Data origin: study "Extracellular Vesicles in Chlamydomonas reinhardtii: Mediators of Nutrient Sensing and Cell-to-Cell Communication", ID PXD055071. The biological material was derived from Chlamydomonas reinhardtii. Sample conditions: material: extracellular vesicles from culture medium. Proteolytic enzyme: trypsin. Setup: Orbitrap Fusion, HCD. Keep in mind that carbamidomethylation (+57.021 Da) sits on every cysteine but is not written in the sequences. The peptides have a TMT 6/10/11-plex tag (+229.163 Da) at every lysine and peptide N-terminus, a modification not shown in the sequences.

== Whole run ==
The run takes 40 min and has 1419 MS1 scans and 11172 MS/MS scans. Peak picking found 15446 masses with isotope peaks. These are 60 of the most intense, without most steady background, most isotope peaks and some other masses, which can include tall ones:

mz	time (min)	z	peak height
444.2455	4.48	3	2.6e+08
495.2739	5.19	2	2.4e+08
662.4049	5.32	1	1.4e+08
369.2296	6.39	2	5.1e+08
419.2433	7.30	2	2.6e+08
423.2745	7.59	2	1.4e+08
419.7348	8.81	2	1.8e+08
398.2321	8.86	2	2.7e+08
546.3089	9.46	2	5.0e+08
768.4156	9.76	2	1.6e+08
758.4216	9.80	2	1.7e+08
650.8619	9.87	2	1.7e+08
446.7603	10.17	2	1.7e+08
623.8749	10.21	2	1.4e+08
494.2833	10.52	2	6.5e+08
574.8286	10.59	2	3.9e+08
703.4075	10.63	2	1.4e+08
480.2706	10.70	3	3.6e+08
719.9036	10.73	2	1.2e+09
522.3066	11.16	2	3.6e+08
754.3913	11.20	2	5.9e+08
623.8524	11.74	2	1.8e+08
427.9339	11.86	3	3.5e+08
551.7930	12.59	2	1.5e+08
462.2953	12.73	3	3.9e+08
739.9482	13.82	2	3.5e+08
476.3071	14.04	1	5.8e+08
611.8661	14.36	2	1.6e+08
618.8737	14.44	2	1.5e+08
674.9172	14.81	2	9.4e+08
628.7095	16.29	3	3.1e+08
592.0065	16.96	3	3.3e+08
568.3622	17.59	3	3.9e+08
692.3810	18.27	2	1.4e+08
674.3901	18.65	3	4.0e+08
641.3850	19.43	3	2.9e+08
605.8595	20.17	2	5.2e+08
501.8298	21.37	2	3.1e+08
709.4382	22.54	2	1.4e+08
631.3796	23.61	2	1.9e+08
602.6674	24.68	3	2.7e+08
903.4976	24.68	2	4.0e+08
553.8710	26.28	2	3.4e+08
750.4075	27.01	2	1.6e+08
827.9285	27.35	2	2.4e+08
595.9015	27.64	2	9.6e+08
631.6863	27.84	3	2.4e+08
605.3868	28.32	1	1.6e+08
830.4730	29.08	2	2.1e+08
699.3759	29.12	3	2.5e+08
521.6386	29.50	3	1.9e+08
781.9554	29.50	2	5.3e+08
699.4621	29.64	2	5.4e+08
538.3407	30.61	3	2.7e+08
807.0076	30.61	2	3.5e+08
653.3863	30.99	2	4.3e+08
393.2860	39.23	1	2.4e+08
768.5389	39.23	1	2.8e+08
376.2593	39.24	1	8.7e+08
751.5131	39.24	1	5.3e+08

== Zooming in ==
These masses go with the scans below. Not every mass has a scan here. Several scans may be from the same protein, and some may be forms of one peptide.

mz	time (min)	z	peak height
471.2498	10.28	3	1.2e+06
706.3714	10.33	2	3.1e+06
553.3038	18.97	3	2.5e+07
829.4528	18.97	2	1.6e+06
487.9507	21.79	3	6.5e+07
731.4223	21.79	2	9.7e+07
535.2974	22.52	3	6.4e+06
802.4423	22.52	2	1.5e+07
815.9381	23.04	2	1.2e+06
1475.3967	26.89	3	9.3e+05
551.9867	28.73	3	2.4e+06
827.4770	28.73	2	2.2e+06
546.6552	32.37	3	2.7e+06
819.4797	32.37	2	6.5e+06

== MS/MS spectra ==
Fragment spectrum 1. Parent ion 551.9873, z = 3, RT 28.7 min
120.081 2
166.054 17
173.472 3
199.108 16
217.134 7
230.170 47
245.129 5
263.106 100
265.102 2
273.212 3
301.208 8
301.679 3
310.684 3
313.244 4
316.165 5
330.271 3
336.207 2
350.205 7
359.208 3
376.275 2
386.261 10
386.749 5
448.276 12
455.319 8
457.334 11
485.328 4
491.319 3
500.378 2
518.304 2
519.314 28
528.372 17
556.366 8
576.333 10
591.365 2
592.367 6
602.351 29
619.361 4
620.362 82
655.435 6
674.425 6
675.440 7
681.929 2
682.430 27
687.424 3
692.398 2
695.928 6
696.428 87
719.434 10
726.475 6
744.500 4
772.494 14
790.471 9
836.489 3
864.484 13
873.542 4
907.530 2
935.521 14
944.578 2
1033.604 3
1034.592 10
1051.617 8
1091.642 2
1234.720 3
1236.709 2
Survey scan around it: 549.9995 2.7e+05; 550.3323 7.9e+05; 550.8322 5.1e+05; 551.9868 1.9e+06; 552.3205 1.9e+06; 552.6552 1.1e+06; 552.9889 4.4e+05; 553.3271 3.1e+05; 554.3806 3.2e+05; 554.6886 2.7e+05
Interpreted peaks: immonium F at 120.081; y1 at 166.054; y2-64 at 199.108; internal-PF-28 at 217.134; intact tag at 230.170; internal-PF at 245.129; y2 at 263.106; a1 at 273.212; b1 at 301.208; y3(2+) at 310.684; internal-PFA at 316.165; b2 at 448.276; internal-KP at 455.319; internal-VK at 457.334; a3 at 491.319; b3 at 519.314; internal-AVK at 528.372; y3-64 at 556.366; a4 at 592.367; b4-18 at 602.351; b4 at 620.362; y4-64 at 655.435; internal-FAVK at 675.440; b9-18(2+) at 687.424; b9(2+) at 696.428; y4 at 719.434; y5-64 at 726.475; internal-PFAVK at 772.494; y5 at 790.471; a6 at 836.489; b6 at 864.484; y6-64 at 873.542; a7 at 907.530; b7 at 935.521; b8 at 1034.592
Likeliest peptide: AFATPFAVKPM[Oxidation]
Confidence: 0.99
Protein: Pherophorin-C6 protein (Q3HTK1)

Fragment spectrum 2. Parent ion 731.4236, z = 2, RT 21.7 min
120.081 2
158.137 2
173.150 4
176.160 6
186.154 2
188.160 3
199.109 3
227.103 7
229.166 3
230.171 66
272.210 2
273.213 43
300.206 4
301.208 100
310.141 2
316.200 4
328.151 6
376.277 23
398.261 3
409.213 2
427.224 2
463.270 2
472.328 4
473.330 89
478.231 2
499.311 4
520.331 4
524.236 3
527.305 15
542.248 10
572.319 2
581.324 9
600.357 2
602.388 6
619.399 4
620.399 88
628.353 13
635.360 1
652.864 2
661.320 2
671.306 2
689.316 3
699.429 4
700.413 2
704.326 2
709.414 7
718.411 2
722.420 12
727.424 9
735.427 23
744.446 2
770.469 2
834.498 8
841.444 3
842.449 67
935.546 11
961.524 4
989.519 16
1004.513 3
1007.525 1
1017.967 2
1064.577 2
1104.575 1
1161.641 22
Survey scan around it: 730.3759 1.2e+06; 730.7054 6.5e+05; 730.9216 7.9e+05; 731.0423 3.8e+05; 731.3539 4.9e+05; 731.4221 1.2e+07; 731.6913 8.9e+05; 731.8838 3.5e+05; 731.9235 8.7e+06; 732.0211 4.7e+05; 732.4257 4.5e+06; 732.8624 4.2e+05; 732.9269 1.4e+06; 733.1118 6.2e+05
Interpreted peaks: immonium F at 120.081; internal-PE-28 at 199.109; internal-PE at 227.103; intact tag at 230.171; a1 at 273.213; b1 at 301.208; internal-PET-18 at 310.141; internal-PET at 328.151; y1 at 376.277; b2 at 398.261; y2 at 473.330; a3 at 499.311; b3 at 527.305; internal-PETVD at 542.248; y8-18(2+) at 572.319; y8(2+) at 581.324; a4 at 600.357; y3-18 at 602.388; y3 at 620.399; b4 at 628.353; internal-PETVDF at 689.316; a5 at 699.429; b5-18 at 709.414; prec-18(2+) at 722.420; b5 at 727.424; y4 at 735.427; y5 at 834.498; b6 at 842.449; y6 at 935.546; a7 at 961.524; b7 at 989.519; y8 at 1161.641
Likeliest peptide: APETVDFPK
Confidence: 0.99
Protein: Pherophorin-C6 protein (Q3HTK1)

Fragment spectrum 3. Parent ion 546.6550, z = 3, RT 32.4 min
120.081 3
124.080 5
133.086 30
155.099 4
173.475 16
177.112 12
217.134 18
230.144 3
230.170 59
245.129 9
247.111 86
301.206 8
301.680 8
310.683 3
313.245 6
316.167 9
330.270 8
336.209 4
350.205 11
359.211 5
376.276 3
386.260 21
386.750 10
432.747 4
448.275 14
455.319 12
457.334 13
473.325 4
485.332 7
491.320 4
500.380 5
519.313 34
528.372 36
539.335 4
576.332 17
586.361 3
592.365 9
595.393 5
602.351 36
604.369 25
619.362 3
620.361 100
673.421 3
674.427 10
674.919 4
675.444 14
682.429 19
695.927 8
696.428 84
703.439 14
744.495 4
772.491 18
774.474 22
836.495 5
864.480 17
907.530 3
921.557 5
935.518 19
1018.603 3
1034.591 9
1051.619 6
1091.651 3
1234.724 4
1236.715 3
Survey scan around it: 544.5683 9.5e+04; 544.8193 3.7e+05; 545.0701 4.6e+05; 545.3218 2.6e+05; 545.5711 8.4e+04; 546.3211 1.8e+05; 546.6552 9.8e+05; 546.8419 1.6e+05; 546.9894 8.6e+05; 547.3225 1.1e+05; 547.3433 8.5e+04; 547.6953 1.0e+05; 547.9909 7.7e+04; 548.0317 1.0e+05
Compared with scan 1, the neutral mass is about 16.00 Da lighter. Shared peaks include scan 1's b1, b2, b3, b4, b6, b7, b8 and b9(2+). Moved by the same mass: that scan's y2 to 247.111, y4 to 703.439, y5 to 774.474.
Interpreted peaks: immonium F at 120.081; internal-PF-28 at 217.134; intact tag at 230.170; internal-PF at 245.129; y2 at 247.111; b1 at 301.206; internal-PFA at 316.167; b2 at 448.275; internal-KP at 455.319; internal-VK at 457.334; a3 at 491.320; b3 at 519.313; internal-AVK at 528.372; y3-18 at 586.361; a4 at 592.365; b4-18 at 602.351; y3 at 604.369; b4 at 620.361; internal-FAVK at 675.444; b9(2+) at 696.428; y4 at 703.439; internal-PFAVK at 772.491; y5 at 774.474; b6 at 864.480; a7 at 907.530; b7 at 935.518; y7 at 1018.603; b8 at 1034.591
Likeliest peptide: AFATPFAVKPM
Confidence: 0.99
Protein: Pherophorin-C6 protein (Q3HTK1)

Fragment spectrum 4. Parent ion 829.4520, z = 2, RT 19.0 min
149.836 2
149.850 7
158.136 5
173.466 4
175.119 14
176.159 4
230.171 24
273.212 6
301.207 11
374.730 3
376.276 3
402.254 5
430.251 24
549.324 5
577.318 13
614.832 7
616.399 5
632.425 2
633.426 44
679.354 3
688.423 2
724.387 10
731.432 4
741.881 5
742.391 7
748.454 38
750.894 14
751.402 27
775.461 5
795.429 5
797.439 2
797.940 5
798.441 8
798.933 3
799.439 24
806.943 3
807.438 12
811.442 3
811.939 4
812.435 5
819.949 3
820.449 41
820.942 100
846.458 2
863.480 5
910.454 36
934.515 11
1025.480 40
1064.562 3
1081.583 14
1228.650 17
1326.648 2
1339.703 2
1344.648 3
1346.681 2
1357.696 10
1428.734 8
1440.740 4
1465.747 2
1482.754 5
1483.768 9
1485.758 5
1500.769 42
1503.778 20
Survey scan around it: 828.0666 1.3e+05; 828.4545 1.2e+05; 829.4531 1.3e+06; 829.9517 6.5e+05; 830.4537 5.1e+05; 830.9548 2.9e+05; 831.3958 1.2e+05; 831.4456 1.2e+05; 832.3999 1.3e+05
Interpreted peaks: y1 at 175.119; intact tag at 230.171; a1 at 273.212; b1 at 301.207; a2 at 402.254; b2 at 430.251; a3 at 549.324; b3 at 577.318; y8(2+) at 614.832; y3-17 at 616.399; y3 at 633.426; y9(2+) at 679.354; b4 at 724.387; y4-17 at 731.432; b9(2+) at 742.391; y4 at 748.454; b5 at 795.429; prec-18(2+) at 820.449; prec-17(2+) at 820.942; y5-17 at 846.458; y5 at 863.480; b6 at 910.454; y6 at 934.515; b7 at 1025.480; y7-17 at 1064.562; y7 at 1081.583; y8 at 1228.650; y9-18 at 1339.703; y9 at 1357.696; b9 at 1483.768
Likeliest peptide: AEFFADDTKR
Confidence: 0.99
Protein: Pherophorin-C6 protein (Q3HTK1)

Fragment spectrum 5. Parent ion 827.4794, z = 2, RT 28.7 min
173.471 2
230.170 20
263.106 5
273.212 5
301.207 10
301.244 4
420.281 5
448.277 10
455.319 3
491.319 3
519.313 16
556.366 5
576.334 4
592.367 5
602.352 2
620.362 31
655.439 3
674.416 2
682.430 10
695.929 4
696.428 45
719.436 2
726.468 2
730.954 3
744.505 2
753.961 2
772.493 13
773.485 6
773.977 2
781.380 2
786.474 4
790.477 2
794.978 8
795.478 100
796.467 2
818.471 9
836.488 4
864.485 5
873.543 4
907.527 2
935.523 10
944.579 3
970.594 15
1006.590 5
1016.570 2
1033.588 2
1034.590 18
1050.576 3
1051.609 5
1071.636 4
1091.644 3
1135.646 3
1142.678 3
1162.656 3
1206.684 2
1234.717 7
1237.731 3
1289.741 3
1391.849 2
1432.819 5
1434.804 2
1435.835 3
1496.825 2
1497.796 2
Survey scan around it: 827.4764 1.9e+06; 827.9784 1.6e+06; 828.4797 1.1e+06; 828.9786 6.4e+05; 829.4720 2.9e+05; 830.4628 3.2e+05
The same neutral mass as scan 1, in a different charge state and at about the same time. Shared peaks include that scan's b4, b6, b7, b8, b9(2+), y2, y4 and y5.
Interpreted peaks: intact tag at 230.170; y2 at 263.106; a1 at 273.212; b1 at 301.207; a2 at 420.281; b2 at 448.277; a3 at 491.319; b3 at 519.313; y3-64 at 556.366; a4 at 592.367; b4-18 at 602.352; b4 at 620.362; y4-64 at 655.439; b9(2+) at 696.428; y4 at 719.436; internal-PFAVK at 772.493; y5 at 790.477; prec-64(2+) at 795.478; prec-18(2+) at 818.471; a6 at 836.488; b6 at 864.485; y6-64 at 873.543; a7 at 907.527; b7 at 935.523; y7-64 at 970.594; a8 at 1006.590; b8-18 at 1016.570; b8 at 1034.590; y8-64 at 1071.636; y8 at 1135.646; y9-64 at 1142.678; y9 at 1206.684; y10-64 at 1289.741; b9 at 1391.849
Likeliest peptide: AFATPFAVKPM[Oxidation]
Confidence: 0.80
Other candidates: AFATPFAVKP[Oxidation]M (prob. 0.15)
Protein: Pherophorin-C6 protein (Q3HTK1)

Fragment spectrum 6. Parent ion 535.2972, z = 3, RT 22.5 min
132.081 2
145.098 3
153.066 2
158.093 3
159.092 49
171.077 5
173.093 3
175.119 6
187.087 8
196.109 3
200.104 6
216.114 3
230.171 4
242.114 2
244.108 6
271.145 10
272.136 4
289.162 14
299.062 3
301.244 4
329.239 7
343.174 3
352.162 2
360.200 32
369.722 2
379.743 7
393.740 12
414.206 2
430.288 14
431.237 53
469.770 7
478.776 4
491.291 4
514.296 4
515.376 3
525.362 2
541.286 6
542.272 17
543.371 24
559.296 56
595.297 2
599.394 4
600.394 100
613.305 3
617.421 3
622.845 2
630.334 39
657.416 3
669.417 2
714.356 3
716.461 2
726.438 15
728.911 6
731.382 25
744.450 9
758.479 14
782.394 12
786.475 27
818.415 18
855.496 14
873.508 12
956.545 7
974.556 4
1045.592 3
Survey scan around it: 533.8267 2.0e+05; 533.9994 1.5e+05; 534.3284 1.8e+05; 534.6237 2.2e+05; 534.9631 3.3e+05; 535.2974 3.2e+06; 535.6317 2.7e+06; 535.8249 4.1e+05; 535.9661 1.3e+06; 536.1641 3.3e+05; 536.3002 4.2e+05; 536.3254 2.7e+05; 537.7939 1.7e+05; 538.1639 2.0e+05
Interpreted peaks: internal-TA-28 at 145.098; y1-17 at 158.093; immonium W at 159.092; internal-TA at 173.093; y1 at 175.119; internal-AQ at 200.104; internal-GW-28 at 216.114; intact tag at 230.171; internal-GW at 244.108; y3-17 at 272.136; y3 at 289.162; a1 at 301.244; b1 at 329.239; y4-17 at 343.174; y4 at 360.200; b2 at 430.288; y5 at 431.237; a3 at 515.376; b3-18 at 525.362; y6-17 at 542.272; b3 at 543.371; y6 at 559.296; b4 at 600.394; y7-17 at 613.305; y7 at 630.334; y8-17 at 714.356; y8 at 731.382; a5 at 758.479; b5 at 786.475; y9 at 818.415; b6-18 at 855.496; b6 at 873.508; b7-18 at 956.545; b7 at 974.556; b8 at 1045.592
Likeliest peptide: VTLGWSTAQAAGGR
Confidence: 0.99
Protein: Pherophorin-C6 protein (Q3HTK1)

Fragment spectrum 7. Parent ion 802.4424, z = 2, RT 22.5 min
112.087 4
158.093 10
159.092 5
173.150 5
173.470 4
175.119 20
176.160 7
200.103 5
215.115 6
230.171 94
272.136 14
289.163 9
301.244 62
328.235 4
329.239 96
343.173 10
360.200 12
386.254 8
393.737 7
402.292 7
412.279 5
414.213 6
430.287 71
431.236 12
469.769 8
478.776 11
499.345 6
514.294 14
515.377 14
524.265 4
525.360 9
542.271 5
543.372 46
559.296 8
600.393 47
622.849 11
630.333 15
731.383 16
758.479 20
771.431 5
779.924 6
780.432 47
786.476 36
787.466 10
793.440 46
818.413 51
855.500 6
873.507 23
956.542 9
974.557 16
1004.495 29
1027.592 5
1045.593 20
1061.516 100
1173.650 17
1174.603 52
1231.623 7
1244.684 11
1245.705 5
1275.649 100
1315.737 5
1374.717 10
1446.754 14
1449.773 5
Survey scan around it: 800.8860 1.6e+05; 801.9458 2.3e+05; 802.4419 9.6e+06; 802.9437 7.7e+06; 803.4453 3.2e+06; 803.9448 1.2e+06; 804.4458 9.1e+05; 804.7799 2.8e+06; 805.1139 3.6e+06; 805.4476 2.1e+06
Same neutral mass as scan 6, in a different charge state and at about the same time. Shared peaks include that scan's y1, y3, y4, y5, y6, y7, y8 and y9.
Interpreted peaks: immonium R-17 at 112.087; y1-17 at 158.093; immonium W at 159.092; y1 at 175.119; internal-AQ at 200.103; y2-17 at 215.115; intact tag at 230.171; y3-17 at 272.136; y3 at 289.163; a1 at 301.244; b1 at 329.239; y4-17 at 343.173; y4 at 360.200; a2 at 402.292; b2-18 at 412.279; y5-17 at 414.213; b2 at 430.287; y5 at 431.236; a3 at 515.377; b3-18 at 525.360; y6-17 at 542.271; b3 at 543.372; y6 at 559.296; b4 at 600.393; y7 at 630.333; y8 at 731.383; a5 at 758.479; b5 at 786.476; prec-18(2+) at 793.440; y9 at 818.413; b6-18 at 855.500; b6 at 873.507; b7-18 at 956.542; b7 at 974.557; y10 at 1004.495; b8 at 1045.593; y11 at 1061.516; b9 at 1173.650; y12 at 1174.603; b10 at 1244.684; y13 at 1275.649; b11 at 1315.737
Likeliest peptide: VTLGWSTAQAAGGR
Confidence: 0.99
Protein: Pherophorin-C6 protein (Q3HTK1)

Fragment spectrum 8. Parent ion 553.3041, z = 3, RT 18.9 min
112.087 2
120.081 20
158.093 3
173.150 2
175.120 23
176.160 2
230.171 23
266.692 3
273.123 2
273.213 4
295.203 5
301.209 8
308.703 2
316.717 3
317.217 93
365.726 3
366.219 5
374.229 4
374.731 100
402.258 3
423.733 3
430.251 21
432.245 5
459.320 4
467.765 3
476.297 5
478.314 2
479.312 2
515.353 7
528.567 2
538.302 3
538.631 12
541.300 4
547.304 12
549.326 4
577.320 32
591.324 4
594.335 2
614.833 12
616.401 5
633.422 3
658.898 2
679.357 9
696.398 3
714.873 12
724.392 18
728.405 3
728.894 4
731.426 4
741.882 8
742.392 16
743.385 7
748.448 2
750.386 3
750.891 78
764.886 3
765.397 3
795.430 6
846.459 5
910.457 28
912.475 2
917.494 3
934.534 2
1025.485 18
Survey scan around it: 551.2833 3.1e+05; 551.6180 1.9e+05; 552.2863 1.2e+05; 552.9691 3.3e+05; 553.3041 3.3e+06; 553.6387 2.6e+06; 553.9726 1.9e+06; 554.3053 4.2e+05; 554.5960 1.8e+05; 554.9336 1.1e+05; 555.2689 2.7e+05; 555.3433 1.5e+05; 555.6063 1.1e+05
The same neutral mass as scan 4, at another charge and at about the same time. Recurring here: that scan's b6, b7, b9(2+), y1, y3, y4, y8(2+) and y9(2+).
Interpreted peaks: immonium R-17 at 112.087; immonium F at 120.081; y1-17 at 158.093; y1 at 175.120; intact tag at 230.171; y2(2+) at 266.692; a1 at 273.213; b1 at 301.209; y3-17(2+) at 308.703; y3(2+) at 317.217; y4-18(2+) at 365.726; y4-17(2+) at 366.219; y4(2+) at 374.731; a2 at 402.258; y5-17(2+) at 423.733; b2 at 430.251; y5(2+) at 432.245; y6(2+) at 467.765; y2-17 at 515.353; y7(2+) at 541.300; prec-18(3+) at 547.304; a3 at 549.326; b3 at 577.320; y8(2+) at 614.833; y3-17 at 616.401; y3 at 633.422; y9(2+) at 679.357; a4 at 696.398; b4 at 724.392; y4-17 at 731.426; b9(2+) at 742.392; y4 at 748.448; b5 at 795.430; y5-17 at 846.459; b6 at 910.457; y6-17 at 917.494; b7 at 1025.485
Likeliest peptide: AEFFADDTKR
Confidence: 0.99
Protein: Pherophorin-C6 protein (Q3HTK1)

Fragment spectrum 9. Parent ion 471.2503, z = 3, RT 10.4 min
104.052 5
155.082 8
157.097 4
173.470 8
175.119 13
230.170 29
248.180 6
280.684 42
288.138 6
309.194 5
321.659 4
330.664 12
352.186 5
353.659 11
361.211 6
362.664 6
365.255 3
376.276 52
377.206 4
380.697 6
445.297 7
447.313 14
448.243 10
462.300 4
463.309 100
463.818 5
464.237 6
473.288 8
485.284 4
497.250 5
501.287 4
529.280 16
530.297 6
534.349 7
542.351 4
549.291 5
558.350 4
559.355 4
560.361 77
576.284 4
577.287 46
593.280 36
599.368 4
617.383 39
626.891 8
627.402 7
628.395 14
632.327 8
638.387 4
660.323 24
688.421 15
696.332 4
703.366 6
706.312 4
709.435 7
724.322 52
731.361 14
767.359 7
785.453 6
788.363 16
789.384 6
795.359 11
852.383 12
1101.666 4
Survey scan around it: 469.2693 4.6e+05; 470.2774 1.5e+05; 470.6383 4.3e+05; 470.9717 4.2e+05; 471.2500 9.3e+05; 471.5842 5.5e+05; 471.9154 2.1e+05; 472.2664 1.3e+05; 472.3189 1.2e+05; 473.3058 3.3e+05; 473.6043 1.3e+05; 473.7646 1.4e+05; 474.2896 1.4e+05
Interpreted peaks: immonium M at 104.052; internal-GP at 155.082; intact tag at 230.170; y3(2+) at 280.684; y4(2+) at 309.194; y1 at 376.276; b1 at 377.206; y2-18 at 445.297; y2 at 463.309; b2 at 464.237; b3-64 at 529.280; y3-18 at 542.351; y3 at 560.361; b3 at 593.280; y4-18 at 599.368; y4 at 617.383; b4-64 at 660.323; y5 at 688.421; a4 at 696.332; b4-18 at 706.312; b4 at 724.322; b5-64 at 731.361; a5 at 767.359; b5 at 795.359; b6 at 852.383
Likeliest peptide: M[Oxidation]SEMAGPSK
Confidence: 0.70
Other candidates: MSEM[Oxidation]AGPSK (prob. 0.25)
Protein: Pherophorin-C6 protein (Q3HTK1)

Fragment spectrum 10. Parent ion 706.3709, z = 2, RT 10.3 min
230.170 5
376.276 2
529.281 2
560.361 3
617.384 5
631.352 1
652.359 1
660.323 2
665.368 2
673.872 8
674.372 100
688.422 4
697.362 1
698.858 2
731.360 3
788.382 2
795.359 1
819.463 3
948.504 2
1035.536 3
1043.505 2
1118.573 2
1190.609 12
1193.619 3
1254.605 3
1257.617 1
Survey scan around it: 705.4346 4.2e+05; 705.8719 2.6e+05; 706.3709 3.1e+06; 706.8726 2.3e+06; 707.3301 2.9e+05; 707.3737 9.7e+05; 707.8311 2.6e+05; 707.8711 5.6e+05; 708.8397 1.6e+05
Interpreted peaks: intact tag at 230.170; y1 at 376.276; b3-64 at 529.281; y3 at 560.361; y4 at 617.384; b4-64 at 660.323; prec-64(2+) at 674.372; y5 at 688.422; prec-18(2+) at 697.362; b5-64 at 731.360; b6-64 at 788.382; b5 at 795.359; y6 at 819.463; y7 at 948.504; y8 at 1035.536
Likeliest peptide: M[Oxidation]SEMAGPSK
Confidence: 0.90
Protein: Pherophorin-C6 protein (Q3HTK1)

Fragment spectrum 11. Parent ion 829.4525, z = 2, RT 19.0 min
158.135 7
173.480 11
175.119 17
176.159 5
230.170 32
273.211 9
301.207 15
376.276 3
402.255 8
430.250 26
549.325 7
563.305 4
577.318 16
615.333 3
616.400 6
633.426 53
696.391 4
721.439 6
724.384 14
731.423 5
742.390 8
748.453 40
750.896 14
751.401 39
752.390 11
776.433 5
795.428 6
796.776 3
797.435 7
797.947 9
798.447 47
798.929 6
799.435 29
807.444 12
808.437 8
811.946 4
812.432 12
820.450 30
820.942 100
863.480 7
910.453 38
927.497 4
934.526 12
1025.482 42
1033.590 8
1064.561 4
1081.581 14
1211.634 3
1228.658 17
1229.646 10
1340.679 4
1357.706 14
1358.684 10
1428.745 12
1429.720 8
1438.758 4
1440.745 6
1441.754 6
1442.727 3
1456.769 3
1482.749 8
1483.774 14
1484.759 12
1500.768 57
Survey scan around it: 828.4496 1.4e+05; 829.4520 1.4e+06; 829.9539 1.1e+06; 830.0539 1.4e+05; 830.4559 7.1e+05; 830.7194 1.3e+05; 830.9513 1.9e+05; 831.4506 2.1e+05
The same neutral mass as scan 8, in a different charge state and at about the same time. Shared peaks include scan 8's b4, b5, b6, b7, b9(2+), y1, y3 and y4.
Interpreted peaks: y1 at 175.119; intact tag at 230.170; a1 at 273.211; b1 at 301.207; a2 at 402.255; b2 at 430.250; a3 at 549.325; b3 at 577.318; y3-17 at 616.400; y3 at 633.426; a4 at 696.391; b4 at 724.384; y4-17 at 731.423; b9(2+) at 742.390; y4 at 748.453; b5 at 795.428; prec-18(2+) at 820.450; prec-17(2+) at 820.942; y5 at 863.480; b6 at 910.453; y6 at 934.526; b7 at 1025.482; y7-17 at 1064.561; y7 at 1081.581; y8-17 at 1211.634; y8 at 1228.658; y9-17 at 1340.679; y9 at 1357.706; b9 at 1483.774
Likeliest peptide: AEFFADDTKR
Confidence: 0.99
Protein: Pherophorin-C6 protein (Q3HTK1)

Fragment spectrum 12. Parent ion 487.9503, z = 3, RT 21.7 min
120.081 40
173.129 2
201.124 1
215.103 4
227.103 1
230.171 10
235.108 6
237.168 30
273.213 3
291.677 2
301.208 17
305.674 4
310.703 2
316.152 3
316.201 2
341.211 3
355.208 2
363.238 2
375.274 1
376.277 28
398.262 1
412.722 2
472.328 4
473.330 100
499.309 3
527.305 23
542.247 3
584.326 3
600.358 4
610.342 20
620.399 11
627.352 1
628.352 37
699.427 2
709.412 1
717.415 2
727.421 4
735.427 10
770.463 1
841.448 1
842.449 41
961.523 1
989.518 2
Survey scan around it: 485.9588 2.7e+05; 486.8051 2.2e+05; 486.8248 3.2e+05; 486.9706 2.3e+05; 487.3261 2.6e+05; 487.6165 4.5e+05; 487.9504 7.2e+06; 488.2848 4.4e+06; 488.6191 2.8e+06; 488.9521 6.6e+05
Same neutral mass as scan 2, at another charge and at about the same time. The peaks in common include scan 2's b4, b5, b6, b7, y1, y2, y3 and y4.
Interpreted peaks: immonium F at 120.081; internal-TV-28 at 173.129; internal-TV at 201.124; internal-VD at 215.103; internal-PE at 227.103; intact tag at 230.171; y2(2+) at 237.168; a1 at 273.213; b1 at 301.208; y3(2+) at 310.703; internal-TVD at 316.152; y1 at 376.277; b2 at 398.262; y2 at 473.330; a3 at 499.309; b3 at 527.305; internal-PETVD at 542.247; a4 at 600.358; b4-18 at 610.342; y3 at 620.399; b4 at 628.352; a5 at 699.427; b5-18 at 709.412; y4-18 at 717.415; b5 at 727.421; y4 at 735.427; b6 at 842.449; a7 at 961.523; b7 at 989.518
Likeliest peptide: APETVDFPK
Confidence: 0.99
Protein: Pherophorin-C6 protein (Q3HTK1)

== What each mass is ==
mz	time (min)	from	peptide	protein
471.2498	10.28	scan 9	M[Oxidation]SEMAGPSK (site uncertain)	Pherophorin-C6 protein (Q3HTK1)
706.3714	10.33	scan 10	M[Oxidation]SEMAGPSK	Pherophorin-C6 protein (Q3HTK1)
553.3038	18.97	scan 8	AEFFADDTKR	Pherophorin-C6 protein (Q3HTK1)
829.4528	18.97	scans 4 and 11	AEFFADDTKR	Pherophorin-C6 protein (Q3HTK1)
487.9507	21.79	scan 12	APETVDFPK	Pherophorin-C6 protein (Q3HTK1)
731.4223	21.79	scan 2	APETVDFPK	Pherophorin-C6 protein (Q3HTK1)
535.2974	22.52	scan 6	VTLGWSTAQAAGGR	Pherophorin-C6 protein (Q3HTK1)
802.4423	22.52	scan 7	VTLGWSTAQAAGGR	Pherophorin-C6 protein (Q3HTK1)
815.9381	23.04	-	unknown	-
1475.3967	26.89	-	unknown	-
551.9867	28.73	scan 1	AFATPFAVKPM[Oxidation]	Pherophorin-C6 protein (Q3HTK1)
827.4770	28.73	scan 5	AFATPFAVKPM[Oxidation] (site uncertain)	Pherophorin-C6 protein (Q3HTK1)
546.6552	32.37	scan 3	AFATPFAVKPM	Pherophorin-C6 protein (Q3HTK1)
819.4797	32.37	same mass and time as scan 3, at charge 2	AFATPFAVKPM	Pherophorin-C6 protein (Q3HTK1)

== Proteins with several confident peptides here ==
- Scans 1, 2, 3, 4, 5, 6, 7, 8, 9, 10, 11 and 12: 5 peptides of Pherophorin-C6 protein (Q3HTK1). These scans cover residues 339-347, 354-373, 403-412 and 445-458 of its 501 residues.